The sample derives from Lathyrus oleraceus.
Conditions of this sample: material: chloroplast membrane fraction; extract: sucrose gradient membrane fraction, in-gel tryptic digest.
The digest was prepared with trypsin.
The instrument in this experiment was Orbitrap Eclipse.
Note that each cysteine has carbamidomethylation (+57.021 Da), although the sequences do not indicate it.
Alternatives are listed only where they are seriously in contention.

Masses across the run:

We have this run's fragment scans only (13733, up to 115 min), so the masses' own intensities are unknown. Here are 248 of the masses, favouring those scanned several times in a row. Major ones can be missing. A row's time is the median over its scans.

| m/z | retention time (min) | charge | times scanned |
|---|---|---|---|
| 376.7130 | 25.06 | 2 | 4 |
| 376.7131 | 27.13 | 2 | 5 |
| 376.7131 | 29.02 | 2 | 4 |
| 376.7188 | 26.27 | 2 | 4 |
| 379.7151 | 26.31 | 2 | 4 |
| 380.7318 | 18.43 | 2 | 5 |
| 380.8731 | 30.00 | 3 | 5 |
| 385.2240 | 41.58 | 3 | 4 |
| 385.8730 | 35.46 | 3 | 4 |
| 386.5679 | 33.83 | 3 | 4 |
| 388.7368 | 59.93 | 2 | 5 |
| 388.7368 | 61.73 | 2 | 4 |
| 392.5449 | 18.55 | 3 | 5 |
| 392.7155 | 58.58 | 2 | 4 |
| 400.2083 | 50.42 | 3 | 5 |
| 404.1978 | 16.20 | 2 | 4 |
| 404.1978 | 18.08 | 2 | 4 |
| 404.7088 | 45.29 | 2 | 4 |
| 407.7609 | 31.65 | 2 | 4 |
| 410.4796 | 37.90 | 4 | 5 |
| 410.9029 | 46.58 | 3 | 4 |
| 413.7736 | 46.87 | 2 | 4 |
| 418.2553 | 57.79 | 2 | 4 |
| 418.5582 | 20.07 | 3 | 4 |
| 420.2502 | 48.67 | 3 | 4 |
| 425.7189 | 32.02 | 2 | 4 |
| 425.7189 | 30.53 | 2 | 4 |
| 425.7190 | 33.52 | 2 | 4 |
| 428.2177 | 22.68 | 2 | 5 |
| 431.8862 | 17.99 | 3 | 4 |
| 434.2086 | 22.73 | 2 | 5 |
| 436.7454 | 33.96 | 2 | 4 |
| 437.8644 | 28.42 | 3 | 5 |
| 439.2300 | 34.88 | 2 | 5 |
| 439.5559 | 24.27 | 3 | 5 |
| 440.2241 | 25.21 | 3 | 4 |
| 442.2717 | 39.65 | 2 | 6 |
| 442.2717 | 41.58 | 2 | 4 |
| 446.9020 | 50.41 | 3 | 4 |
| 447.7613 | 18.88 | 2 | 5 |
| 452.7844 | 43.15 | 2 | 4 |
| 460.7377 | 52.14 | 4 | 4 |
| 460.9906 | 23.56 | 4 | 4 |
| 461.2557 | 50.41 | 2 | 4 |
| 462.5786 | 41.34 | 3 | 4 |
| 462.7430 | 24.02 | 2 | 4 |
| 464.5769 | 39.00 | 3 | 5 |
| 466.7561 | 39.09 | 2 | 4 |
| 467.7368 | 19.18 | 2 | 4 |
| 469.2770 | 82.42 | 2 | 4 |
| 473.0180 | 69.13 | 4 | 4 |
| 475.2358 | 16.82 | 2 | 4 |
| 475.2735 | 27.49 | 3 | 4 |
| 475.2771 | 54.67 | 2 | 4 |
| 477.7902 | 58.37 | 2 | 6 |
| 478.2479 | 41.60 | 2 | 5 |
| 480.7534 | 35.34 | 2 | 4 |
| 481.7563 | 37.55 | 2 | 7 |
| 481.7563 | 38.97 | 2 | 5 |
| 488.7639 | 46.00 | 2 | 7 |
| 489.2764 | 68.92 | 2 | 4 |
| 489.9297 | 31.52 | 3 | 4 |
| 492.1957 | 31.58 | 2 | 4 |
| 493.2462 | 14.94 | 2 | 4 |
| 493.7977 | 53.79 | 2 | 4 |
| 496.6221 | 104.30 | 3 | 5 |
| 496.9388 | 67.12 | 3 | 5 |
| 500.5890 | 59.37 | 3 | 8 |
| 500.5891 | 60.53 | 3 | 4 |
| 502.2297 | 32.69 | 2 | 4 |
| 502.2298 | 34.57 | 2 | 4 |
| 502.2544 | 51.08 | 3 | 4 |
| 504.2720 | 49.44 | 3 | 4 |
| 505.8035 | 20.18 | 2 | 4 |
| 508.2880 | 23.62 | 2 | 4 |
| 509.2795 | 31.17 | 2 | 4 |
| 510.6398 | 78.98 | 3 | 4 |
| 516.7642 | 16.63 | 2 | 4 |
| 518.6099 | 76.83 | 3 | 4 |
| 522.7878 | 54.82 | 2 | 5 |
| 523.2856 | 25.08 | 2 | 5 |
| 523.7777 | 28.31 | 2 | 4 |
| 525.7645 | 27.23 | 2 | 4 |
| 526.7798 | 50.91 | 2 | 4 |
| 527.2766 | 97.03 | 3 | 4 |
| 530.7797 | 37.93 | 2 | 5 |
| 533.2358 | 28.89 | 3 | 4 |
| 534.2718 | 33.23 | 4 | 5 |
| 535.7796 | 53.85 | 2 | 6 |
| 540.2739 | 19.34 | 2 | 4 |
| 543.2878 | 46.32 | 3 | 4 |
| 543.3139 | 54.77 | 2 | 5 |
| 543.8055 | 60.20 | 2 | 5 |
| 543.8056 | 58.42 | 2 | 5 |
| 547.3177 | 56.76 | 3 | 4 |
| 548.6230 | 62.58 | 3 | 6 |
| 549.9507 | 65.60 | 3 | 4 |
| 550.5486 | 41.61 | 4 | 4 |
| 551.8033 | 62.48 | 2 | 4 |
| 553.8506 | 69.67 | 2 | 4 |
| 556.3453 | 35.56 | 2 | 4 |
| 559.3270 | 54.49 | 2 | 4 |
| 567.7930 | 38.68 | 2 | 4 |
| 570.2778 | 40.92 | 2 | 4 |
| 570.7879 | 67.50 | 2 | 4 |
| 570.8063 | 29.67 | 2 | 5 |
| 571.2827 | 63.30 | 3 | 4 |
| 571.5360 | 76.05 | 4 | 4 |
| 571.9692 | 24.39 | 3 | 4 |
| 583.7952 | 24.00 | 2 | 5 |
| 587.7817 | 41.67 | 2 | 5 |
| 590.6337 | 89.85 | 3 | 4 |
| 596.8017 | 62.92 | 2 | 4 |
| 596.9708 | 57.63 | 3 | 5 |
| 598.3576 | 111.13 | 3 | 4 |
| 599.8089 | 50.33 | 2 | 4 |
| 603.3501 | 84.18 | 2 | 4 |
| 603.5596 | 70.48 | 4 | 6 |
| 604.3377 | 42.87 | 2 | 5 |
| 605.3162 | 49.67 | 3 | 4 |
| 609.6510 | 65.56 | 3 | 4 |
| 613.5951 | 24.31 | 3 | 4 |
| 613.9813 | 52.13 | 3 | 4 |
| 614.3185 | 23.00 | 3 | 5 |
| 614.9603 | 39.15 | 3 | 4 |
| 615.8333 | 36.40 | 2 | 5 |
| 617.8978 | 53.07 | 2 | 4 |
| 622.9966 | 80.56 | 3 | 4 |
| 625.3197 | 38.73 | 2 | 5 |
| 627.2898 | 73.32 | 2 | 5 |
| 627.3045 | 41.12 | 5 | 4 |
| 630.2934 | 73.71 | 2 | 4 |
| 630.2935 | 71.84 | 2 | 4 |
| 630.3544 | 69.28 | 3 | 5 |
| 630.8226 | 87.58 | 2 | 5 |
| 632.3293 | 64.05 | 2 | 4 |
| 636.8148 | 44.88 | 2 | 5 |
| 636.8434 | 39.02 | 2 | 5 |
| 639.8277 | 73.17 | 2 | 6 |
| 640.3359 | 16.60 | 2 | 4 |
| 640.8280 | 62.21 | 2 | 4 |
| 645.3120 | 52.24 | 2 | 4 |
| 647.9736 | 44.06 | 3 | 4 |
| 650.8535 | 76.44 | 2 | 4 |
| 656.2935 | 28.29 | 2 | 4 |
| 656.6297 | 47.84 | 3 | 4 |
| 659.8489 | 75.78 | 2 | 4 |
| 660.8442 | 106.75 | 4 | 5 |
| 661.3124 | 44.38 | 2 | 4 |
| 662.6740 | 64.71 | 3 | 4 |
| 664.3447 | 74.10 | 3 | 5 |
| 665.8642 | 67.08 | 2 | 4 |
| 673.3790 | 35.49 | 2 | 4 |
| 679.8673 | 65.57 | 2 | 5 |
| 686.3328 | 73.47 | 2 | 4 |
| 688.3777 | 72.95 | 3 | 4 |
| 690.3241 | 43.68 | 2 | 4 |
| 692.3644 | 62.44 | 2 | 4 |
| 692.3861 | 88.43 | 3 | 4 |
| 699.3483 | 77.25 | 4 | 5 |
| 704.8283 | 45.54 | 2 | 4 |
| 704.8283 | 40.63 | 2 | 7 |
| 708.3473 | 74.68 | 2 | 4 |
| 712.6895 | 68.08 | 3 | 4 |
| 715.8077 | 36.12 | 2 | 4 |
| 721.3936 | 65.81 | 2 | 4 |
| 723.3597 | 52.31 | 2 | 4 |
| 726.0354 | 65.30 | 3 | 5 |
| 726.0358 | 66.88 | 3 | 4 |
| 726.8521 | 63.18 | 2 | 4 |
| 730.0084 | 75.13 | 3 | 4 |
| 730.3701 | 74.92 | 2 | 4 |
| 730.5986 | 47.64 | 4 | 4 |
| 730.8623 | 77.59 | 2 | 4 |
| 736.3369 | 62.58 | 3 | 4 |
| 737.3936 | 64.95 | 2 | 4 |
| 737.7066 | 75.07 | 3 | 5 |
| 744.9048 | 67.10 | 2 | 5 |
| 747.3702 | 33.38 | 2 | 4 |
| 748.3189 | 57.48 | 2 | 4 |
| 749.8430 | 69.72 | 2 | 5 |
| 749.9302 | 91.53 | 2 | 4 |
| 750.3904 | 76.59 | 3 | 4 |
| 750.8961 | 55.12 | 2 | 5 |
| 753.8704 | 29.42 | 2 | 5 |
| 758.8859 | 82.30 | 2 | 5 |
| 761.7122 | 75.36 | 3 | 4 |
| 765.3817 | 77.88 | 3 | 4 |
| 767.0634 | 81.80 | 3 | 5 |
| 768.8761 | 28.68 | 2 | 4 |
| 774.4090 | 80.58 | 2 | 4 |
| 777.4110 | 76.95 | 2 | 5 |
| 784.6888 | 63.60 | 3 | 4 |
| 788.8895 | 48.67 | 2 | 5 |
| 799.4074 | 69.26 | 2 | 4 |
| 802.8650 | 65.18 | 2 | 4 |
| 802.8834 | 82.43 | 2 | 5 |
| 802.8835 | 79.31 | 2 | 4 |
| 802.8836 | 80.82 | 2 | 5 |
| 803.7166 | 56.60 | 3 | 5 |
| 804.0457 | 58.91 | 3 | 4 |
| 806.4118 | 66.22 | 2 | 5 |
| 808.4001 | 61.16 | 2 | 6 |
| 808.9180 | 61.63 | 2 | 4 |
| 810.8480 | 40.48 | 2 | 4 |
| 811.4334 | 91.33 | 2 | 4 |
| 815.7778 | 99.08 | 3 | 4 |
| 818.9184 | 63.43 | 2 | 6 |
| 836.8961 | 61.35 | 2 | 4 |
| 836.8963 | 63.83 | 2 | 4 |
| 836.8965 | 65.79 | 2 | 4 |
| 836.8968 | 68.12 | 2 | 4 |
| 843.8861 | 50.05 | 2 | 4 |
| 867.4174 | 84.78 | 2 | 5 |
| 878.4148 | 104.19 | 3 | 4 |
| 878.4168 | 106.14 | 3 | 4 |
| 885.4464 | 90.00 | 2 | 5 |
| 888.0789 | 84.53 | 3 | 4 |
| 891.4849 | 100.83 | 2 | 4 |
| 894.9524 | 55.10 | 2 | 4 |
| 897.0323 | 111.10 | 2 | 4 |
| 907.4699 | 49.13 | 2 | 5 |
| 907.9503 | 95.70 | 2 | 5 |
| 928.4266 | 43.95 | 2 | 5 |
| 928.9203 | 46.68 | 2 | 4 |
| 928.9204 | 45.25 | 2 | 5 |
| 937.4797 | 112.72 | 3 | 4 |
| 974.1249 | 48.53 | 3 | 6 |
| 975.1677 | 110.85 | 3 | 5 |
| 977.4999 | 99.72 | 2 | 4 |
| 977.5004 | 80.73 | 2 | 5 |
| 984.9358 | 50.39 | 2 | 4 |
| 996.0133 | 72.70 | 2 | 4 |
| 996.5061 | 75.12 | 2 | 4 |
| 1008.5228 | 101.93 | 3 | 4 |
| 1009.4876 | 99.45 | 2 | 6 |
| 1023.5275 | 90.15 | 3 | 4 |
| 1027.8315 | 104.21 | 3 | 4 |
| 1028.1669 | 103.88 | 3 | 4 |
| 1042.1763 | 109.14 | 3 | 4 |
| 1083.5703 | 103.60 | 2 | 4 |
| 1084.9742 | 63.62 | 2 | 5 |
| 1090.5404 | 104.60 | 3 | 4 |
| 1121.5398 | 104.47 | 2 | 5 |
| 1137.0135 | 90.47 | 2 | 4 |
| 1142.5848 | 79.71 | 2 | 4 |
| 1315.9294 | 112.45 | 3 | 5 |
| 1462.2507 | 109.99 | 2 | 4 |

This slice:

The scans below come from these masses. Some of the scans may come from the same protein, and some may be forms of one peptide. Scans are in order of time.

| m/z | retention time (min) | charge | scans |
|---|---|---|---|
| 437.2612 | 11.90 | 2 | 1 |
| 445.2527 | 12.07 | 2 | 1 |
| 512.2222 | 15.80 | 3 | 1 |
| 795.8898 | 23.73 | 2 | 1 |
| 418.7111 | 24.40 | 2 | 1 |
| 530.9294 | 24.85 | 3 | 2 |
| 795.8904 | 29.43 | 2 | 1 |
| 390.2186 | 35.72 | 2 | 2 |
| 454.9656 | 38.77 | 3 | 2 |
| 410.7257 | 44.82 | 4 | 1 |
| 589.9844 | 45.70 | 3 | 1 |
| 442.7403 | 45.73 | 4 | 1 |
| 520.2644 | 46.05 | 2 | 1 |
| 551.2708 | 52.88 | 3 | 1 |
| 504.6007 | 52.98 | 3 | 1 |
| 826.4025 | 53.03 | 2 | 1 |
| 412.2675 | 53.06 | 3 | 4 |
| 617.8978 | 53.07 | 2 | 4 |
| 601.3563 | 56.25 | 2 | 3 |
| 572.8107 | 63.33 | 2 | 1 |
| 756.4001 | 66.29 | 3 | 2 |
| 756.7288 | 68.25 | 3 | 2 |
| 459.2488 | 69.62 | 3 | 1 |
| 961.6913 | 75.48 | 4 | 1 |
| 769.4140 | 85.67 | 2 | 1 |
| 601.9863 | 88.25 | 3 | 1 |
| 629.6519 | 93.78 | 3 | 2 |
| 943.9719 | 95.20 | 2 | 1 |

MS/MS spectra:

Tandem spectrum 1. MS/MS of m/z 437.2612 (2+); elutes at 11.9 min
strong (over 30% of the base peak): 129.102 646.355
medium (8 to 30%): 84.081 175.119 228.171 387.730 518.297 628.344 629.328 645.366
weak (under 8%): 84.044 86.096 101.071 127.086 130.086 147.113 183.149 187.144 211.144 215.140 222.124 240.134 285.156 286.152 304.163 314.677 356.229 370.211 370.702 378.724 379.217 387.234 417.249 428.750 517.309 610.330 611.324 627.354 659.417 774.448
Fragment matches: 175.119 is y(1) +R, 304.163 is y(2) +Q(+0.98), 417.249 is y(3) +L, 518.297 is y(4) +T, 646.355 is y(5) +Q, 774.448 is y(6) +K, 387.730 is y(6)^2+, 228.171 is b(2) +VK, 356.229 is b(3) +Q, 286.152 is y(2)-18, 628.344 is y(5)-18, 629.328 is y(5)-17, 314.677 is y(5)-18^2+, 378.724 is y(6)-18^2+, 379.217 is y(6)-17^2+, 211.144 is b(2)-17, 428.750 is p-17^2+, 187.144 is int(TL-28), 215.140 is int(TL), 84.044 is imm Q-17, 84.081 is imm K-17, 86.096 is imm L/I, 101.071 is imm Q
Call: VKQTLQ(+0.98)R
Confidence: confident

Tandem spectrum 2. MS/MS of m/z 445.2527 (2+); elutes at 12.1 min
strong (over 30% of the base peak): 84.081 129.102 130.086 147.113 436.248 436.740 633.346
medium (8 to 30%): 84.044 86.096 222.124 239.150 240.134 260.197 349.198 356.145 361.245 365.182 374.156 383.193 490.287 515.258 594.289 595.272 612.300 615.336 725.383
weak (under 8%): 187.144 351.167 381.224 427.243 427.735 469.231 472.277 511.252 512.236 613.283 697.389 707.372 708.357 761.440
Fragment matches: 147.113 is y(1) +K, 260.197 is y(2) +L, 361.245 is y(3) +T, 490.287 is y(4) +E, 129.102 is y(1)-18, 130.086 is y(1)-17, 472.277 is y(4)-18, 383.193 is b(4)-17, 511.252 is b(5)-18, 512.236 is b(5)-17, 612.300 is b(6)-18, 613.283 is b(6)-17, 725.383 is b(7)-18, 436.248 is p-18^2+, 436.740 is p-17^2+, 84.044 is imm E-18, 84.081 is imm K-17, 86.096 is imm L/I
Call: KVGDETLK
Confidence: confident

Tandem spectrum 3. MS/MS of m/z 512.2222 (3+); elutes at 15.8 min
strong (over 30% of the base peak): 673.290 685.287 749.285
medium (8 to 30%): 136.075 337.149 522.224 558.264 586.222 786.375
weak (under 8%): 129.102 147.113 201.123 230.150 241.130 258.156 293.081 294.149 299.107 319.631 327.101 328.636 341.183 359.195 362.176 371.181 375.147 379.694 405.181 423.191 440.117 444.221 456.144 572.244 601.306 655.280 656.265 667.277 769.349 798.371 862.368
Fragment matches: 147.113 is y(1) +K, 294.149 is y(2) +M(+15.99), 423.191 is y(3) +E, 586.222 is y(4) +M(+31.99), 749.285 is y(5) +Y, 375.147 is y(5)^2+, 862.368 is y(6) +L, 258.156 is b(2) +TR, 444.221 is b(4) +EG, 558.264 is b(5) +N, 673.290 is b(6) +D, 337.149 is b(6)^2+, 786.375 is b(7) +L, 129.102 is y(1)-18, 230.150 is y(2)-64, 359.195 is y(3)-64, 405.181 is y(3)-18, 522.224 is y(4)-64, 685.287 is y(5)-64, 798.371 is y(6)-64, 241.130 is b(2)-17, 655.280 is b(6)-18, 656.265 is b(6)-17, 328.636 is b(6)-17^2+, 769.349 is b(7)-17, 293.081 is int(M(+31.99)E), 299.107 is int(YM(+31.99)-28), 327.101 is int(YM(+31.99)), 440.117 is int(M(+31.99)EM(+15.99)), 456.144 is int(YM(+31.99)E), 136.075 is imm Y
Call: TREGNDLYM(+31.99)EM(+15.99)K
Confidence: tentative
Alternative assignments: TREGNDIYM(+31.99)EM(+15.99)K (doubtful)
I/L variants: identical fragment masses.

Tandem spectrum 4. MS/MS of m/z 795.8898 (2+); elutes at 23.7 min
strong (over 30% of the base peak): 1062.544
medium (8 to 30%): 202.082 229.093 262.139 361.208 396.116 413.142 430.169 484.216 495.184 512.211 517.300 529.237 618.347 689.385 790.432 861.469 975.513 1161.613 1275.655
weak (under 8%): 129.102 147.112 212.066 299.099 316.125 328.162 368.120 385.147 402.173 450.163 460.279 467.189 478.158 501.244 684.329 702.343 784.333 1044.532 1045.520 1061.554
Fragment matches: 147.112 is y(1) +K, 262.139 is y(2) +N(+0.98), 361.208 is y(3) +V, 460.279 is y(4) +V, 517.300 is y(5) +G, 618.347 is y(6) +T, 689.385 is y(7) +A, 790.432 is y(8) +T, 861.469 is y(9) +A, 975.513 is y(10) +N, 1062.544 is y(11) +S, 1161.613 is y(12) +V, 1275.655 is y(13) +N, 202.082 is b(2) +SN, 316.125 is b(3) +N, 430.169 is b(4) +N, 529.237 is b(5) +V, 129.102 is y(1)-18, 1044.532 is y(11)-18, 1045.520 is y(11)-17, 299.099 is b(3)-17, 413.142 is b(4)-17, 512.211 is b(5)-17, 402.173 is a(4), 501.244 is a(5), 229.093 is int(NN), 328.162 is int(NNV)
Call: SNNNVSNATATGVVN(+0.98)K
Confidence: confident

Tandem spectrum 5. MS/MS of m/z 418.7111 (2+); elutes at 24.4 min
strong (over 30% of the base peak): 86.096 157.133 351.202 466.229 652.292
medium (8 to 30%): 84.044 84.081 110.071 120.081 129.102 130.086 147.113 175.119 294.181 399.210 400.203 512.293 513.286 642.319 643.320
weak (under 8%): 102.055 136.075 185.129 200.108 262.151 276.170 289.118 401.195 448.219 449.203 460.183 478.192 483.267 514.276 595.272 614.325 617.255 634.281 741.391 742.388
Fragment matches: 147.113 is y(1) +K, 294.181 is y(2) +F, 351.202 is y(3) +G, 466.229 is y(4) +N(+0.98), 595.272 is y(5) +E, 652.292 is y(6) +G, 185.129 is b(2) +AI, 129.102 is y(1)-18, 130.086 is y(1)-17, 276.170 is y(2)-18, 448.219 is y(4)-18, 449.203 is y(4)-17, 634.281 is y(6)-18, 157.133 is a(2), 84.044 is imm E-18, 84.081 is imm K-17, 86.096 is imm L/I, 102.055 is imm E, 120.081 is imm F
Call: AIGEN(+0.98)GFK
Confidence: confident

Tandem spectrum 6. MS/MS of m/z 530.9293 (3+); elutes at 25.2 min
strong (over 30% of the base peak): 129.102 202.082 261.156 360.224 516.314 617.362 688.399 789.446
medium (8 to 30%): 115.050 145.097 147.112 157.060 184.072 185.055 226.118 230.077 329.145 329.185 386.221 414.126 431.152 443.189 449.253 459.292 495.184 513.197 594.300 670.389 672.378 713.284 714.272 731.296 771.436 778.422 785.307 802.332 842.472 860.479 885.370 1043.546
Fragment matches: 147.112 is y(1) +K, 261.156 is y(2) +N, 360.224 is y(3) +V, 459.292 is y(4) +V, 516.314 is y(5) +G, 617.362 is y(6) +T, 688.399 is y(7) +A, 789.446 is y(8) +T, 860.479 is y(9) +A, 202.082 is b(2) +SN, 431.152 is b(4) +NN(+0.98), 731.296 is b(7) +VSN, 802.332 is b(8) +A, 129.102 is y(1)-18, 670.389 is y(7)-18, 771.436 is y(8)-18, 386.221 is y(8)-18^2+, 842.472 is y(9)-18, 1043.546 is y(11)-18, 184.072 is b(2)-18, 185.055 is b(2)-17, 414.126 is b(4)-17, 513.197 is b(5)-17, 713.284 is b(7)-18, 714.272 is b(7)-17, 785.307 is b(8)-17, 885.370 is b(9)-18, 230.077 is int(NN(+0.98)), 329.145 is int(NN(+0.98)V), 329.185 is int(ATGV), 443.189 is int(NNN(+0.98)V)
Call: SNNN(+0.98)VSNATATGVVNK
Confidence: tentative
Alternative assignments: SNN(+0.98)NVSNATATGVVNK (tentative)
Too few site-determining ions to place the modification firmly.

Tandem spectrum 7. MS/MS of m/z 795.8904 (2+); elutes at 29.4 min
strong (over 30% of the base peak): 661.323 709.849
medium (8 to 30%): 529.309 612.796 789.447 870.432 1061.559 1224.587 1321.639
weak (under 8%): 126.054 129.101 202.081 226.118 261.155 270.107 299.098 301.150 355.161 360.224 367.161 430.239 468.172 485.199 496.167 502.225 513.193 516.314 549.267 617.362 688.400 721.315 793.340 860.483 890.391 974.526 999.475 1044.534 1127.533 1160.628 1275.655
Fragment matches: 261.155 is y(2) +NK, 360.224 is y(3) +V, 516.314 is y(5) +GV, 617.362 is y(6) +T, 688.400 is y(7) +A, 789.447 is y(8) +T, 860.483 is y(9) +A, 974.526 is y(10) +N, 1061.559 is y(11) +S, 1160.628 is y(12) +V, 1275.655 is y(13) +N(+0.98), 202.081 is b(2) +SN, 129.101 is y(1)-18, 1044.534 is y(11)-17, 299.098 is b(3)-17, 513.193 is b(5)-17, 301.150 is int(VSN)
Call: SNNN(+0.98)VSNATATGVVNK
Confidence: fairly confident
Alternative assignments: SNN(+0.98)NVSNATATGVVNK (doubtful)
Too few site-determining ions to place the modification firmly.

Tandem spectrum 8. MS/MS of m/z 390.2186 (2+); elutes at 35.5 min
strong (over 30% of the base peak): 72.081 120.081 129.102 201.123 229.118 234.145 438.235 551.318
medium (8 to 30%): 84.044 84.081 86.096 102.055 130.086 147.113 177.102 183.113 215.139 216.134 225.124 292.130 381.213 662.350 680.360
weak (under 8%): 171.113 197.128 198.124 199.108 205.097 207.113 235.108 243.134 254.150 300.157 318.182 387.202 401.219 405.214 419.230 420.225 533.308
Fragment matches: 147.113 is y(1) +K, 234.145 is y(2) +S, 381.213 is y(3) +F, 438.235 is y(4) +G, 551.318 is y(5) +L, 680.360 is y(6) +E, 229.118 is b(2) +VE, 129.102 is y(1)-18, 130.086 is y(1)-17, 216.134 is y(2)-18, 420.225 is y(4)-18, 533.308 is y(5)-18, 662.350 is y(6)-18, 201.123 is a(2), 171.113 is int(LG), 177.102 is int(GF-28), 205.097 is int(GF), 207.113 is int(FS-28), 215.139 is int(EL-28), 225.124 is int(EL-18), 235.108 is int(FS), 243.134 is int(EL), 292.130 is int(GFS), 300.157 is int(ELG), 318.182 is int(LGF), 405.214 is int(LGFS), 72.081 is imm V, 84.044 is imm E-18, 84.081 is imm K-17, 86.096 is imm L/I, 102.055 is imm E, 120.081 is imm F
Call: VELGFSK
Confidence: confident

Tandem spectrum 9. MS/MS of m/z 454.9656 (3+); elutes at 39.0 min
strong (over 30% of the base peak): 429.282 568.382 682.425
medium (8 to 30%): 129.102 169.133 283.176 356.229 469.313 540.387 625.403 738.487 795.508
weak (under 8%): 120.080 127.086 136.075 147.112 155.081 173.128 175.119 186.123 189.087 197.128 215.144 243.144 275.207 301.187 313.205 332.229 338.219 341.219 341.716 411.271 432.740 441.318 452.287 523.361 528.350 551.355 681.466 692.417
Fragment matches: 147.112 is y(1) +K, 275.207 is y(2) +K, 332.229 is y(3) +G, 429.282 is y(4) +P, 215.144 is y(4)^2+, 528.350 is y(5) +V, 625.403 is y(6) +P, 313.205 is y(6)^2+, 682.425 is y(7) +G, 341.716 is y(7)^2+, 795.508 is y(8) +I, 243.144 is b(2) +KN, 356.229 is b(3) +I, 469.313 is b(4) +L, 568.382 is b(5) +V, 681.466 is b(6) +I, 738.487 is b(7) +G, 129.102 is y(1)-18, 411.271 is y(4)-18, 338.219 is b(3)-18, 452.287 is b(4)-17, 551.355 is b(5)-17, 441.318 is a(4), 540.387 is a(5), 127.086 is int(GP-28), 155.081 is int(GP), 169.133 is int(PV-28), 186.123 is int(GK), 197.128 is int(PV), 283.176 is int(PGK), 341.219 is int(NIL)
Call: KNILVIGPVPGKK
Confidence: confident

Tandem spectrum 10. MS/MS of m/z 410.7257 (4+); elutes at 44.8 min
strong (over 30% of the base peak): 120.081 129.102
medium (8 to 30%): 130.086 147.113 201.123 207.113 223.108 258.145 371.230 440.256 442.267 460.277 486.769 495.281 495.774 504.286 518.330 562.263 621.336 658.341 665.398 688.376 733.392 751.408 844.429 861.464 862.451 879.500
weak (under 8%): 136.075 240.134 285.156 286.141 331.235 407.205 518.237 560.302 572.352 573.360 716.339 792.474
Fragment matches: 147.113 is y(1) +K, 792.474 is y(6), 879.500 is y(7) +S, 440.256 is y(7)^2+, 504.286 is y(8)^2+ +Q, 621.336 is y(10)^2+ +SF, 286.141 is b(3) +IGN(+0.98), 129.102 is y(1)-18, 130.086 is y(1)-17, 495.281 is y(8)-18^2+, 495.774 is y(8)-17^2+, 258.145 is a(3), 201.123 is int(LS), 407.205 is int(SYR), 120.081 is imm F, 136.075 is imm Y
Call: IGN(+0.98)LSFQSYRPTKK
Confidence: fairly confident

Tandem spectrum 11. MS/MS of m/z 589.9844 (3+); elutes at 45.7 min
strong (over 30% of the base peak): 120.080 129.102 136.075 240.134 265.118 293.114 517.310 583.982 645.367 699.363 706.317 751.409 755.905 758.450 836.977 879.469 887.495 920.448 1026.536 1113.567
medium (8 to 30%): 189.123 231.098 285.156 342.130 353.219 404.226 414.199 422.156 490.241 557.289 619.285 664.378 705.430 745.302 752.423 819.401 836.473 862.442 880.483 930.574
Fragment matches: 664.378 is y(5), 751.409 is y(6) +S, 879.469 is y(7) +Q, 1026.536 is y(8) +F, 1113.567 is y(9) +S, 557.289 is y(9)^2+, 699.363 is y(12)^2+ +GNL, 755.905 is y(13)^2+ +I, 129.102 is y(1)-18, 862.442 is y(7)-17, 240.134 is b(2)-18, 353.219 is b(3)-18, 583.982 is p-18^3+, 285.156 is int(IGN), 120.080 is imm F, 136.075 is imm Y
Call: EKIGNLSFQSYRPTK
Confidence: confident
Likely also present: YEELQITAGR, charge 2, m/z 590.30; its peaks: 293.114 is b(2), 404.226 is y(4), 422.156 is b(3), 517.310 is y(5), 645.367 is y(6), 758.450 is y(7), 887.495 is y(8)

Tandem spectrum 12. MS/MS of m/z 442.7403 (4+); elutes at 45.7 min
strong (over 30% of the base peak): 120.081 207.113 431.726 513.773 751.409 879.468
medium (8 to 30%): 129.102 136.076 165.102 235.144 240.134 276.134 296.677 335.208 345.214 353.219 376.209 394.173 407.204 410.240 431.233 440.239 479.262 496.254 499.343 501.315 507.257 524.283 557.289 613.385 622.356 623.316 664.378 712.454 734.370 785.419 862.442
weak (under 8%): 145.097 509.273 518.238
The same neutral mass as scan 11, at another charge and at about the same time. The peaks in common include scan 11's y(5), y(6), y(7) and y(9)^2+.
Fragment matches: 345.214 is y(3) +PTK, 501.315 is y(4) +R, 664.378 is y(5) +Y, 751.409 is y(6) +S, 376.209 is y(6)^2+, 879.468 is y(7) +Q, 440.239 is y(7)^2+, 513.773 is y(8)^2+ +F, 557.289 is y(9)^2+ +S, 509.273 is b(9)^2+, 129.102 is y(1)-18, 862.442 is y(7)-17, 431.233 is y(7)-18^2+, 431.726 is y(7)-17^2+, 240.134 is b(2)-18, 353.219 is b(3)-18, 410.240 is b(4)-18, 524.283 is b(5)-18, 276.134 is int(FQ), 407.204 is int(SYR), 120.081 is imm F, 136.076 is imm Y
Call: EKIGNLSFQSYRPTK
Confidence: confident

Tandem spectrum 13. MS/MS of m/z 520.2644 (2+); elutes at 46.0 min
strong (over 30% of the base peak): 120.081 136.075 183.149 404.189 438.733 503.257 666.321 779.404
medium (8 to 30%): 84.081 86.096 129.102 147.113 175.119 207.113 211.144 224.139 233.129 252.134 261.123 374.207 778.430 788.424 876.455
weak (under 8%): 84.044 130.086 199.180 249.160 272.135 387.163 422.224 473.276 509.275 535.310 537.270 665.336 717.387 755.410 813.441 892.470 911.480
Fragment matches: 175.119 is y(1) +R, 404.189 is y(4) +GGN(+0.98), 503.257 is y(5) +V, 252.134 is y(5)^2+, 666.321 is y(6) +Y, 779.404 is y(7) +L, 876.455 is y(8) +P, 438.733 is y(8)^2+, 261.123 is b(2) +YP, 374.207 is b(3) +L, 537.270 is b(4) +Y, 272.135 is y(2)-18, 387.163 is y(4)-17, 233.129 is a(2), 509.275 is a(4), 183.149 is int(PL-28), 211.144 is int(PL), 473.276 is int(PLYV), 86.096 is imm L/I, 136.075 is imm Y
Call: YPLYVGGN(+0.98)R
Confidence: fairly confident

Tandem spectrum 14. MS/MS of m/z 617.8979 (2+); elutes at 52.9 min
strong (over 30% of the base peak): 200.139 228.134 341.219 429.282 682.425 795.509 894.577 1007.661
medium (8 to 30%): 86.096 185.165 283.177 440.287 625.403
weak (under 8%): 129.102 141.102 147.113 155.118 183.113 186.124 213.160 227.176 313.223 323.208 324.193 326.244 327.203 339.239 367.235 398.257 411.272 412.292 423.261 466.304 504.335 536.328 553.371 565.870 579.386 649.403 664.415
Against scan 9, this peptide measures about 128.09 Da lighter. Shared peaks include scan 9's y(1), y(4), y(6), y(7) and y(8). Shifted by that mass: that scan's b(3) to 228.134 (b(2) here), b(4) to 341.219 (b(3) here), b(5) to 440.287 (b(4) here), b(6) to 553.371 (b(5) here).
Fragment matches: 147.113 is y(1) +K, 429.282 is y(4) +PGK, 625.403 is y(6) +PV, 682.425 is y(7) +G, 795.509 is y(8) +I, 398.257 is y(8)^2+, 894.577 is y(9) +V, 1007.661 is y(10) +L, 504.335 is y(10)^2+, 228.134 is b(2) +NI, 341.219 is b(3) +L, 440.287 is b(4) +V, 553.371 is b(5) +I, 129.102 is y(1)-18, 411.272 is y(4)-18, 323.208 is b(3)-18, 324.193 is b(3)-17, 423.261 is b(4)-17, 536.328 is b(11)-17^2+, 200.139 is a(2), 313.223 is a(3), 412.292 is a(4), 185.165 is int(LV-28), 186.124 is int(GK), 213.160 is int(LV), 227.176 is int(IL), 283.177 is int(PGK), 326.244 is int(ILV), 367.235 is int(VIGP), 86.096 is imm L/I
Call: NILVIGPVPGKK
Confidence: confident

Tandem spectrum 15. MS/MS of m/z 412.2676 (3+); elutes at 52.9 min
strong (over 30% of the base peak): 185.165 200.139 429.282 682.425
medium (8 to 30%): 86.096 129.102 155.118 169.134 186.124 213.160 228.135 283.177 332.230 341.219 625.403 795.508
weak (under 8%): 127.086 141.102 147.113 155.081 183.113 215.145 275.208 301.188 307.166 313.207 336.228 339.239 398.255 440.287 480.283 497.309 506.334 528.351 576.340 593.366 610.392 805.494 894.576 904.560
Same neutral mass as scan 14, at another charge and at about the same time. The peaks in common include that scan's b(4), y(1), y(4), y(6), y(7), y(8), y(8)^2+ and y(9).
Fragment matches: 147.113 is y(1) +K, 275.208 is y(2) +K, 332.230 is y(3) +G, 429.282 is y(4) +P, 215.145 is y(4)^2+, 528.351 is y(5) +V, 625.403 is y(6) +P, 313.207 is y(6)^2+, 682.425 is y(7) +G, 795.508 is y(8) +I, 398.255 is y(8)^2+, 894.576 is y(9) +V, 228.135 is b(2) +NI, 341.219 is b(3) +L, 440.287 is b(4) +V, 610.392 is b(6) +IG, 129.102 is y(1)-18, 593.366 is b(6)-17, 200.139 is a(2), 127.086 is int(GP-28), 155.081 is int(GP), 185.165 is int(LV-28), 186.124 is int(GK), 213.160 is int(LV), 283.177 is int(PGK), 86.096 is imm L/I
Call: NILVIGPVPGKK
Confidence: confident

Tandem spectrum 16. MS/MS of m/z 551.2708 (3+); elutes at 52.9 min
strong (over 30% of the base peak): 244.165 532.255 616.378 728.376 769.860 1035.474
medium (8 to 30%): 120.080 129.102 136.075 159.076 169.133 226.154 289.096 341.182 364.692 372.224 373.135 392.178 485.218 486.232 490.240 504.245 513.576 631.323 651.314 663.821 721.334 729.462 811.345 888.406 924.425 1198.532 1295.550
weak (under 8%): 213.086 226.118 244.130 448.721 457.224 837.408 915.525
Fragment matches: 244.165 is y(2) +PK, 372.224 is y(4) +GA, 532.255 is y(5) +C, 631.323 is y(6) +V, 728.376 is y(7) +P, 364.692 is y(7)^2+, 888.406 is y(8) +C, 1035.474 is y(9) +F, 1198.532 is y(10) +Y, 663.821 is y(11)^2+ +K, 721.334 is y(12)^2+ +D, 769.860 is y(13)^2+ +P, 513.576 is y(13)^3+, 924.425 is b(7), 129.102 is y(1)-18, 226.154 is y(2)-18, 213.086 is int(PD), 226.118 is int(GAP), 244.130 is int(DK), 289.096 is int(CGA), 341.182 is int(PDK), 485.218 is int(PVCGA), 504.245 is int(PDKY), 651.314 is int(PDKYF), 811.345 is int(PDKYFC), 120.080 is imm F, 136.075 is imm Y
Call: LPDKYFCPVCGAPK
Confidence: confident

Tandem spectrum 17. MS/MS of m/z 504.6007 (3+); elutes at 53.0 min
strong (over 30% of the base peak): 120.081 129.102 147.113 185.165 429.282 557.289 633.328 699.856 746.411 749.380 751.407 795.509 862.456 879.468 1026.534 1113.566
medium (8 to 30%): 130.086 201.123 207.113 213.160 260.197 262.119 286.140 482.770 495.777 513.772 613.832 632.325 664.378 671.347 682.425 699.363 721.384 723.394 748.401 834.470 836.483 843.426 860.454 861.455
Compared with scan 10, this peptide measures about 128.09 Da lighter. Recurring here: scan 10's b(3) and y(1). Moved by the same mass, divided by the ion's charge: that scan's y(6) to 664.378 (y(5) here), y(7) to 751.407 (y(6) here), y(10)^2+ to 557.289 (y(9)^2+ here).
Fragment matches: 147.113 is y(1) +K, 664.378 is y(5), 751.407 is y(6) +S, 879.468 is y(7) +Q, 1026.534 is y(8) +F, 513.772 is y(8)^2+, 1113.566 is y(9) +S, 557.289 is y(9)^2+, 613.832 is y(10)^2+ +L, 671.347 is y(11)^2+ +N(+0.98), 699.856 is y(12)^2+ +G, 286.140 is b(3) +IGN(+0.98), 633.328 is b(6) +LSF, 129.102 is y(1)-18, 130.086 is y(1)-17, 861.455 is y(7)-18, 201.123 is int(LS), 120.081 is imm F
Call: IGN(+0.98)LSFQSYRPTK
Confidence: confident

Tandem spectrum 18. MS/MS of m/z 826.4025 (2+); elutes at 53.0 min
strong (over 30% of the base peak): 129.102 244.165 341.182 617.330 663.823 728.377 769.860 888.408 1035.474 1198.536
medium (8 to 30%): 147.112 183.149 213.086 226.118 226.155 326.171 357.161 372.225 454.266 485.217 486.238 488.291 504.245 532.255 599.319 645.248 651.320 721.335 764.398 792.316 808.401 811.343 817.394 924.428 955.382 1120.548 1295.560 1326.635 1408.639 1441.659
Same neutral mass as scan 16, at another charge and at about the same time. The peaks in common include scan 16's y(5), y(7), y(8), y(9), y(10), y(11)^2+, y(12)^2+ and y(13)^2+.
Fragment matches: 147.112 is y(1) +K, 244.165 is y(2) +P, 372.225 is y(4) +GA, 532.255 is y(5) +C, 728.377 is y(7) +PV, 888.408 is y(8) +C, 1035.474 is y(9) +F, 1198.536 is y(10) +Y, 1326.635 is y(11) +K, 663.823 is y(11)^2+, 1441.659 is y(12) +D, 721.335 is y(12)^2+, 769.860 is y(13)^2+ +P, 326.171 is b(3) +LPD, 454.266 is b(4) +K, 617.330 is b(5) +Y, 764.398 is b(6) +F, 924.428 is b(7) +C, 1120.548 is b(9) +PV, 1408.639 is b(12) +CGA, 129.102 is y(1)-18, 226.155 is y(2)-18, 599.319 is b(5)-18, 183.149 is a(2), 817.394 is p-18^2+, 213.086 is int(PD), 226.118 is int(GAP), 341.182 is int(PDK), 357.161 is int(CPV), 485.217 is int(PVCGA), 504.245 is int(PDKY), 811.343 is int(PDKYFC)
Call: LPDKYFCPVCGAPK
Confidence: confident

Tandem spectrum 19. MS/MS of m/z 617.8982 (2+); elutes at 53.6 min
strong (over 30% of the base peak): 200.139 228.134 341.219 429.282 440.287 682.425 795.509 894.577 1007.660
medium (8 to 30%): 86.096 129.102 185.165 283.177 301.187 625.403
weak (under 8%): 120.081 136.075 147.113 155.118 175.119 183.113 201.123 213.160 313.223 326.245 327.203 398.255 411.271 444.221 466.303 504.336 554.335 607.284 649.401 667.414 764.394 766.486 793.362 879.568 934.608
Fragment matches: none
Call: none found

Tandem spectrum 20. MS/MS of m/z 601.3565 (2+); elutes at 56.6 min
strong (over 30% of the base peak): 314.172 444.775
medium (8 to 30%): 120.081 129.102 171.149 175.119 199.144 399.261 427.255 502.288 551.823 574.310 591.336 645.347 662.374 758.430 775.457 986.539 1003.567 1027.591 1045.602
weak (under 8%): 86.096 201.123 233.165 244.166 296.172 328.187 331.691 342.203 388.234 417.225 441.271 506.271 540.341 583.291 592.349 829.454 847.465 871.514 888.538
Fragment matches: 175.119 is y(1) +R, 591.336 is y(4) +PYR, 662.374 is y(5) +A, 331.691 is y(5)^2+, 775.457 is y(6) +L, 388.234 is y(6)^2+, 888.538 is y(7) +L, 444.775 is y(7)^2+, 1003.567 is y(8) +D, 502.288 is y(8)^2+, 551.823 is y(9)^2+ +V, 199.144 is b(2) +VV, 314.172 is b(3) +D, 427.255 is b(4) +L, 540.341 is b(5) +L, 1027.591 is b(9), 574.310 is y(4)-17, 645.347 is y(5)-17, 758.430 is y(6)-17, 871.514 is y(7)-17, 986.539 is y(8)-17, 171.149 is a(2), 399.261 is a(4), 592.349 is p-18^2+, 328.187 is int(VDL), 342.203 is int(DLL), 417.225 is int(PYR), 441.271 is int(VDLL), 86.096 is imm L/I
Call: VVDLLAPYRR
Confidence: confident

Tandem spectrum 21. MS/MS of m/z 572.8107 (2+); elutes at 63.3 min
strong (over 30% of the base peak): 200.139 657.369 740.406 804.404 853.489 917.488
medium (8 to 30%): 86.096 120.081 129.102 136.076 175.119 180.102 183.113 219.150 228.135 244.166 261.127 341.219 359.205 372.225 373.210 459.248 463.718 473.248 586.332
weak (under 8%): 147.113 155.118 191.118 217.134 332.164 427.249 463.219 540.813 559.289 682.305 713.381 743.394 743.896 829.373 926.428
Fragment matches: 175.119 is y(1) +R, 359.205 is y(3) +PS, 473.248 is y(4) +N, 586.332 is y(5) +L, 657.369 is y(6) +A, 804.404 is y(7) +M(+15.99), 917.488 is y(8) +L, 459.248 is y(8)^2+, 228.135 is b(2) +NI, 341.219 is b(3) +L, 559.289 is b(5) +M(+15.99)A, 740.406 is y(7)-64, 853.489 is y(8)-64, 427.249 is y(8)-64^2+, 200.139 is a(2), 540.813 is p-64^2+, 261.127 is int(LM(+15.99)), 332.164 is int(LM(+15.99)A), 86.096 is imm L/I
Call: NILM(+15.99)ALNPSR
Confidence: confident

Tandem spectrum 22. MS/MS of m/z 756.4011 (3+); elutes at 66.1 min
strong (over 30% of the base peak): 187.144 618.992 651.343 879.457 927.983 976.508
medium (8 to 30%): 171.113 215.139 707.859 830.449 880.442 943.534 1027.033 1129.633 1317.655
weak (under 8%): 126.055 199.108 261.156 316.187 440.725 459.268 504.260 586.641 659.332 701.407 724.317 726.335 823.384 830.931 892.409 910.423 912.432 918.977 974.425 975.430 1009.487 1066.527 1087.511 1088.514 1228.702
Fragment matches: 459.268 is y(4), 701.407 is y(6) +NK, 830.449 is y(7) +E, 943.534 is y(8) +L, 1129.633 is y(10) +SV, 1228.702 is y(11) +V, 830.931 is y(15)^2+, 879.457 is y(16)^2+ +P, 927.983 is y(17)^2+ +P, 976.508 is y(18)^2+ +P, 651.343 is y(18)^3+, 1027.033 is y(19)^2+ +T, 215.139 is b(2) +TI, 316.187 is b(3) +T, 918.977 is y(17)-18^2+, 187.144 is a(2), 171.113 is int(LG), 199.108 is int(TP)
Call: TITPPPSDTEVSVLENKNLGR
Confidence: confident

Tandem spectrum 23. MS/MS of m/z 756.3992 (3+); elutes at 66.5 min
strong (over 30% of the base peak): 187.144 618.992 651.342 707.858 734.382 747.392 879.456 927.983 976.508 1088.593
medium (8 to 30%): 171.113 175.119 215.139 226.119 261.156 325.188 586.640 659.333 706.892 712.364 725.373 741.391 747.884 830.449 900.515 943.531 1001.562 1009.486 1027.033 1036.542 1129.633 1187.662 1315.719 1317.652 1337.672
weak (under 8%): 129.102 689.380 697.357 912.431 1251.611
Same precursor as scan 22 and at about the same time. Shared peaks include scan 22's y(7), y(8), y(10), y(16)^2+, y(17)^2+, y(18)^2+, y(18)^3+ and y(19)^2+.
Fragment matches: 175.119 is y(1) +R, 830.449 is y(7), 943.531 is y(8) +L, 1129.633 is y(10) +SV, 879.456 is y(16)^2+, 927.983 is y(17)^2+ +P, 976.508 is y(18)^2+ +P, 651.342 is y(18)^3+, 1027.033 is y(19)^2+ +T, 215.139 is b(2) +TI, 187.144 is a(2)
Call: TITPPPSDTEVSVLENKNLGR
Confidence: fairly confident
Likely also present: VPQVSTPTLVEVSR, charge 2, m/z 756.42; its peaks: 325.188 is b(3), 900.515 is y(8), 1001.562 is y(9), 1088.593 is y(10), 1187.662 is y(11), 1315.719 is y(12)

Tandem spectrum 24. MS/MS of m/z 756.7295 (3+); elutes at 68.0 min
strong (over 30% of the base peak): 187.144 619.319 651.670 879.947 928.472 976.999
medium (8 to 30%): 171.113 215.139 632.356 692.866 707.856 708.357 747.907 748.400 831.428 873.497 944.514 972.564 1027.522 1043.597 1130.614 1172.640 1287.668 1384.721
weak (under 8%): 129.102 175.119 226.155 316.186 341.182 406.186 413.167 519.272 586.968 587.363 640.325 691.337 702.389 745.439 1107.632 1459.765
Compared with scan 22, this peptide measures about 0.99 Da heavier. Recurring here: that scan's b(2) and b(3). Shifted by that mass, divided by the ion's charge: that scan's y(6) to 702.389, y(7) to 831.428, y(8) to 944.514, y(10) to 1130.614, y(16)^2+ to 879.947.
Fragment matches: 175.119 is y(1) +R, 587.363 is y(5), 702.389 is y(6) +N(+0.98), 831.428 is y(7) +E, 944.514 is y(8) +L, 1130.614 is y(10) +SV, 1459.765 is y(13) +TEV, 879.947 is y(16)^2+ +PSD, 928.472 is y(17)^2+ +P, 976.999 is y(18)^2+ +P, 651.670 is y(18)^3+, 1027.522 is y(19)^2+ +T, 215.139 is b(2) +TI, 316.186 is b(3) +T, 187.144 is a(2), 171.113 is int(LG)
Call: TITPPPSDTEVSVLEN(+0.98)KNLGR
Confidence: fairly confident
Alternative assignments: TITPPPSDTEVSVLENKN(+0.98)LGR (doubtful)
Too few site-determining ions to place the modification firmly.

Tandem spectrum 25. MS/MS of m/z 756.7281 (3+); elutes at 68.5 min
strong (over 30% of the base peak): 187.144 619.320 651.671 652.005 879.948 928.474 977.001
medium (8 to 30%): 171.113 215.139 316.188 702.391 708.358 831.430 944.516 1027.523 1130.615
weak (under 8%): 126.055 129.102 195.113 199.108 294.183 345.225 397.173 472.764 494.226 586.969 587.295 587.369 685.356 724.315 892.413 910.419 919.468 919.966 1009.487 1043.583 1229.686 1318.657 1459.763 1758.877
The same precursor as scan 24 and at about the same time. The peaks in common include that scan's y(8), y(10), y(13), y(16)^2+, y(17)^2+, y(18)^2+, y(18)^3+ and y(19)^2+.
Fragment matches: 345.225 is y(3) +LGR, 587.369 is y(5) +KN, 294.183 is y(5)^2+, 702.391 is y(6) +N(+0.98), 831.430 is y(7) +E, 944.516 is y(8) +L, 472.764 is y(8)^2+, 1043.583 is y(9) +V, 1130.615 is y(10) +S, 1229.686 is y(11) +V, 1459.763 is y(13) +TE, 1758.877 is y(16) +PSD, 879.948 is y(16)^2+, 928.474 is y(17)^2+ +P, 977.001 is y(18)^2+ +P, 651.671 is y(18)^3+, 1027.523 is y(19)^2+ +T, 215.139 is b(2) +TI, 316.188 is b(3) +T, 685.356 is y(6)-17, 919.468 is y(17)-18^2+, 919.966 is y(17)-17^2+, 187.144 is a(2), 171.113 is int(LG), 195.113 is int(PP), 199.108 is int(TP), 397.173 is int(PPSD), 494.226 is int(PPPSD), 652.005 is y(18)^3+ isotope
Call: TITPPPSDTEVSVLEN(+0.98)KNLGR
Confidence: fairly confident
Alternative assignments: TITPPPSDTEVSVLENKN(+0.98)LGR (doubtful)
Too few site-determining ions to place the modification firmly.

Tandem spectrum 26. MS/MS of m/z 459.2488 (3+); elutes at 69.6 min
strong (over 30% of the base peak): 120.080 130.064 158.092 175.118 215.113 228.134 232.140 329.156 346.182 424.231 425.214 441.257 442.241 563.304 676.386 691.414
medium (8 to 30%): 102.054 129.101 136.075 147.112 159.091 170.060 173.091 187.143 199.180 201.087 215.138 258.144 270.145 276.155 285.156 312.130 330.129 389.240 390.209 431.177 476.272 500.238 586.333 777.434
Fragment matches: 147.112 is y(1) +K, 276.155 is y(2) +E, 389.240 is y(3) +I, 476.272 is y(4) +S, 563.304 is y(5) +S, 676.386 is y(6) +L, 777.434 is y(7) +T, 201.087 is b(2) +AE, 330.129 is b(3) +E, 500.238 is b(5) +LG, 129.101 is y(1)-18, 258.144 is y(2)-18, 173.091 is a(2), 102.054 is imm E
Call: AEELGVTLSSIEK
Confidence: confident

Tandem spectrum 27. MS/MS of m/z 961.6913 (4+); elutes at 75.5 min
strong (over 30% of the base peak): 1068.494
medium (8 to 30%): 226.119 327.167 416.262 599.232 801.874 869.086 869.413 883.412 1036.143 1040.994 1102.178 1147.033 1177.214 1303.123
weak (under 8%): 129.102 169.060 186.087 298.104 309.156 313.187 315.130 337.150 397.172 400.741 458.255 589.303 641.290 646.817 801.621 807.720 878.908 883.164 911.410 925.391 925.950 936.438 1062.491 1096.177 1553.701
Fragment matches: 416.262 is y(3) +QLR, 400.741 is y(6)^2+ +RID, 458.255 is y(7)^2+ +D, 589.303 is y(9)^2+ +FD, 646.817 is y(10)^2+ +D, 1040.994 is y(18)^2+, 1147.033 is y(20)^2+ +PN(+0.98), 807.720 is y(21)^3+ +K, 1303.123 is y(23)^2+ +PS, 869.086 is y(23)^3+, 936.438 is y(25)^3+ +SD, 1553.701 is y(28)^2+ +PSD, 1036.143 is y(28)^3+, 1068.494 is y(29)^3+ +P, 1102.178 is y(30)^3+ +T, 1177.214 is y(32)^3+ +PQ, 883.164 is y(32)^4+, 186.087 is b(2) +AN, 315.130 is b(3) +E, 641.290 is b(6) +PQT, 169.060 is b(2)-17, 298.104 is b(3)-17, 226.119 is int(PQ), 309.156 is int(PQT-18), 313.187 is int(PSK), 327.167 is int(PQT), 397.172 is int(PPSD), 599.232 is int(PPSDSD), 869.413 is y(23)^3+ isotope, 883.412 is y(32)^4+ isotope
Call: ANEPQTPPSDSDPSKPN(+0.98)SEITATGEDFDDRIDQLR
Confidence: fairly confident

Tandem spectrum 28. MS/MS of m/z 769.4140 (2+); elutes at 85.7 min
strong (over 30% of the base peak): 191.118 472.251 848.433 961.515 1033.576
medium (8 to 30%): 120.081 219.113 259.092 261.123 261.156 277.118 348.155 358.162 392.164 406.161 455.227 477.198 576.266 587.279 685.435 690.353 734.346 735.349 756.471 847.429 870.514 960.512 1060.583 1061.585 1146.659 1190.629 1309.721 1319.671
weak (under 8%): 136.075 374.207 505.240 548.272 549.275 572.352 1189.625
Fragment matches: 572.352 is y(5), 685.435 is y(6) +L, 756.471 is y(7) +A, 870.514 is y(8) +N, 1033.576 is y(9) +Y, 1146.659 is y(10) +I, 1309.721 is y(11) +Y, 392.164 is b(3) +MPY, 374.207 is int(PYI), 136.075 is imm Y
Call: MPYIYNALIVQGR
Confidence: confident
Likely also present: AFEEVILFDPNNK, charge 2, m/z 768.39; its peaks: 219.113 is b(2), 261.156 is y(2), 348.155 is b(3), 472.251 is y(4), 477.198 is b(4), 576.266 is b(5), 587.279 is y(5), 734.346 is y(6), 847.429 is y(7), 960.512 is y(8)

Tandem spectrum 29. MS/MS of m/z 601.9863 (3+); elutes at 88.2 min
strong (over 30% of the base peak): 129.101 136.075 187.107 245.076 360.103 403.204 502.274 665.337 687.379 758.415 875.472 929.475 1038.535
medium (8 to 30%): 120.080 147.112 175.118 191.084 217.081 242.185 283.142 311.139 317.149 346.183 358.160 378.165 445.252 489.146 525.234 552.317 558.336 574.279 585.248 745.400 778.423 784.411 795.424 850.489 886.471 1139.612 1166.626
Fragment matches: 175.118 is y(1) +R, 346.183 is y(3) +GN, 403.204 is y(4) +G, 502.274 is y(5) +V, 665.337 is y(6) +Y, 778.423 is y(7) +L, 875.472 is y(8) +P, 1038.535 is y(9) +Y, 1166.626 is y(10) +K, 795.424 is y(13)^2+ +YFL, 378.165 is b(3) +DVY, 525.234 is b(4) +F, 929.475 is b(7) +LKY, 1139.612 is b(9) +PL, 187.107 is a(2), 242.185 is int(LK), 283.142 is int(YF-28), 311.139 is int(YF), 552.317 is int(YFLK), 120.080 is imm F, 136.075 is imm Y
Call: DVYFLKYPLYVGGNR
Confidence: confident

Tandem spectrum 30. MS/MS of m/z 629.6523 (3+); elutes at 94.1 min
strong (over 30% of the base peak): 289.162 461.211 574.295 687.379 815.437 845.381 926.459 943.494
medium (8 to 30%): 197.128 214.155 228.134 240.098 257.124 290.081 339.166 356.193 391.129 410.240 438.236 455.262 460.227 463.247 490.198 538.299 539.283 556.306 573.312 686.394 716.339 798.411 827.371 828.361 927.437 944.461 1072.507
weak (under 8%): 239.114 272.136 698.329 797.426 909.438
Fragment matches: 289.162 is y(2) +NR, 461.211 is y(4) +GN(+0.98), 574.295 is y(5) +L, 687.379 is y(6) +L, 815.437 is y(7) +Q, 943.494 is y(8) +Q, 356.193 is b(3) +QIN, 455.262 is b(4) +V, 556.306 is b(5) +T, 716.339 is b(6) +C, 845.381 is b(7) +E, 1072.507 is b(9) +VQ, 272.136 is y(2)-17, 798.411 is y(7)-17, 339.166 is b(3)-17, 438.236 is b(4)-17, 538.299 is b(5)-18, 539.283 is b(5)-17, 698.329 is b(6)-18, 827.371 is b(7)-18, 828.361 is b(7)-17, 214.155 is a(2), 228.134 is int(IN), 257.124 is int(QQ), 290.081 is int(CE), 391.129 is int(TCE), 490.198 is int(VTCE)
Call: QINVTCEVQQLLGN(+0.98)NR
Confidence: confident

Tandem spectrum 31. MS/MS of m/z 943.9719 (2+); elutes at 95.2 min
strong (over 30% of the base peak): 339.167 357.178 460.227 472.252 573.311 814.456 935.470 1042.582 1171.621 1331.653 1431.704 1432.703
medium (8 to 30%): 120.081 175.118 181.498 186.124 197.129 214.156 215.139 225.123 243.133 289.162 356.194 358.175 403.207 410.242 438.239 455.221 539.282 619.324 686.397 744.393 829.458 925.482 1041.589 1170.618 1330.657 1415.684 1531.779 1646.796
Fragment matches: 175.118 is y(1) +R, 289.162 is y(2) +N, 403.207 is y(3) +N, 460.227 is y(4) +G, 573.311 is y(5) +L, 686.397 is y(6) +L, 814.456 is y(7) +Q, 1041.589 is y(9) +VQ, 1170.618 is y(10) +E, 1330.657 is y(11) +C, 1431.704 is y(12) +T, 243.133 is b(2) +Q(+0.98)I, 357.178 is b(3) +N, 925.482 is y(8)-17, 225.123 is b(2)-18, 339.167 is b(3)-18, 438.239 is b(4)-18, 539.282 is b(5)-18, 215.139 is a(2), 935.470 is p-17^2+, 356.194 is int(VQQ)
Call: Q(+0.98)INVTCEVQQLLGNNR
Confidence: fairly confident

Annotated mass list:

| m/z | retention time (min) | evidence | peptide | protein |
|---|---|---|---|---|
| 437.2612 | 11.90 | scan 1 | VKQTLQ(+0.98)R | atpB |
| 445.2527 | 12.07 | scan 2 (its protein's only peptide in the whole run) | KVGDETLK | NB-ARC domain-containing protein (A0A9D4ZY04) (rests on one peptide) |
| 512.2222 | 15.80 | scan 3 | TREGNDLYM(+31.99)EM(+15.99)K (I or L uncertain) | atpB |
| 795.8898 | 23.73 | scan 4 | SNNNVSNATATGVVN(+0.98)K | a variant or close relative of petA |
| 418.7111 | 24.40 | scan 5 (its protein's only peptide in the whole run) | AIGEN(+0.98)GFK | VTT domain-containing protein (A0A9D4VXA8) (rests on one peptide) |
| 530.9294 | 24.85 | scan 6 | SNNN(+0.98)VSNATATGVVNK (site uncertain) | a variant or close relative of petA |
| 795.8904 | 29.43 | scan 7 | SNNN(+0.98)VSNATATGVVNK (site uncertain) | a variant or close relative of petA |
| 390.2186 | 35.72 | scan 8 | VELGFSK | Uncharacterized protein (A0A9D5AB61) |
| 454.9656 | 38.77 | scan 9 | KNILVIGPVPGKK | petA |
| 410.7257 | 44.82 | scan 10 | IGN(+0.98)LSFQSYRPTKK | petA |
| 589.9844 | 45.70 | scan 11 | EKIGNLSFQSYRPTK | petA |
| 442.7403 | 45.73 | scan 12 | EKIGNLSFQSYRPTK | petA |
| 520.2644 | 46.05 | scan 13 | YPLYVGGN(+0.98)R | petA |
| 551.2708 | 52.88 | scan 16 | LPDKYFCPVCGAPK | Rubredoxin-like domain-containing protein (A0A9D4WN23) |
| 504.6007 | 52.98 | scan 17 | IGN(+0.98)LSFQSYRPTK | petA |
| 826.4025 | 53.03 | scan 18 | LPDKYFCPVCGAPK | Rubredoxin-like domain-containing protein (A0A9D4WN23) |
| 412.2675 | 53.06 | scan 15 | NILVIGPVPGKK | petA |
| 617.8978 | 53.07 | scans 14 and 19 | NILVIGPVPGKK | petA |
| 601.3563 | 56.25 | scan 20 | VVDLLAPYRR | atpB |
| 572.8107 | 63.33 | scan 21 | NILM(+15.99)ALNPSR | Prohibitin (A0A9D4X0K8) |
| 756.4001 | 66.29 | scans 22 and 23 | TITPPPSDTEVSVLENKNLGR | atpB |
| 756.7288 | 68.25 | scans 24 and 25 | TITPPPSDTEVSVLEN(+0.98)KNLGR (site uncertain) | atpB |
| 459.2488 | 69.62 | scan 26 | AEELGVTLSSIEK | Uncharacterized protein (A0A9D4ZXX7) |
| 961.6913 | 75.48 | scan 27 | ANEPQTPPSDSDPSKPN(+0.98)SEITATGEDFDDRIDQLR | Uncharacterized protein (A0A9D5AB61) |
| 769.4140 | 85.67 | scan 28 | MPYIYNALIVQGR | atpB |
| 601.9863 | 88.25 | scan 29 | DVYFLKYPLYVGGNR | petA |
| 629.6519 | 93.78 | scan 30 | QINVTCEVQQLLGN(+0.98)NR | atpB |
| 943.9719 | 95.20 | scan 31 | Q(+0.98)INVTCEVQQLLGNNR | atpB |

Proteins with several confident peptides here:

- Scans 1, 3, 20, 22, 23, 24, 25, 28, 30 and 31: 6 peptides of ATP synthase subunit beta, chloroplastic (atpB, P05037). These scans cover residues 2-22, 40-52, 58-73, 155-164, 206-217 and 391-397 of its 491 residues.
- Scans 4, 6, 7, 9, 10, 11, 12, 13, 14, 15, 17 and 29: 8 peptides of Cytochrome f (petA, P00155) or of its close relatives.
- Scans 8 and 27: 2 peptides of Uncharacterized protein (KIW84_066423, A0A9D5AB61). These scans cover residues 33-67 and 116-122 of its 191 residues.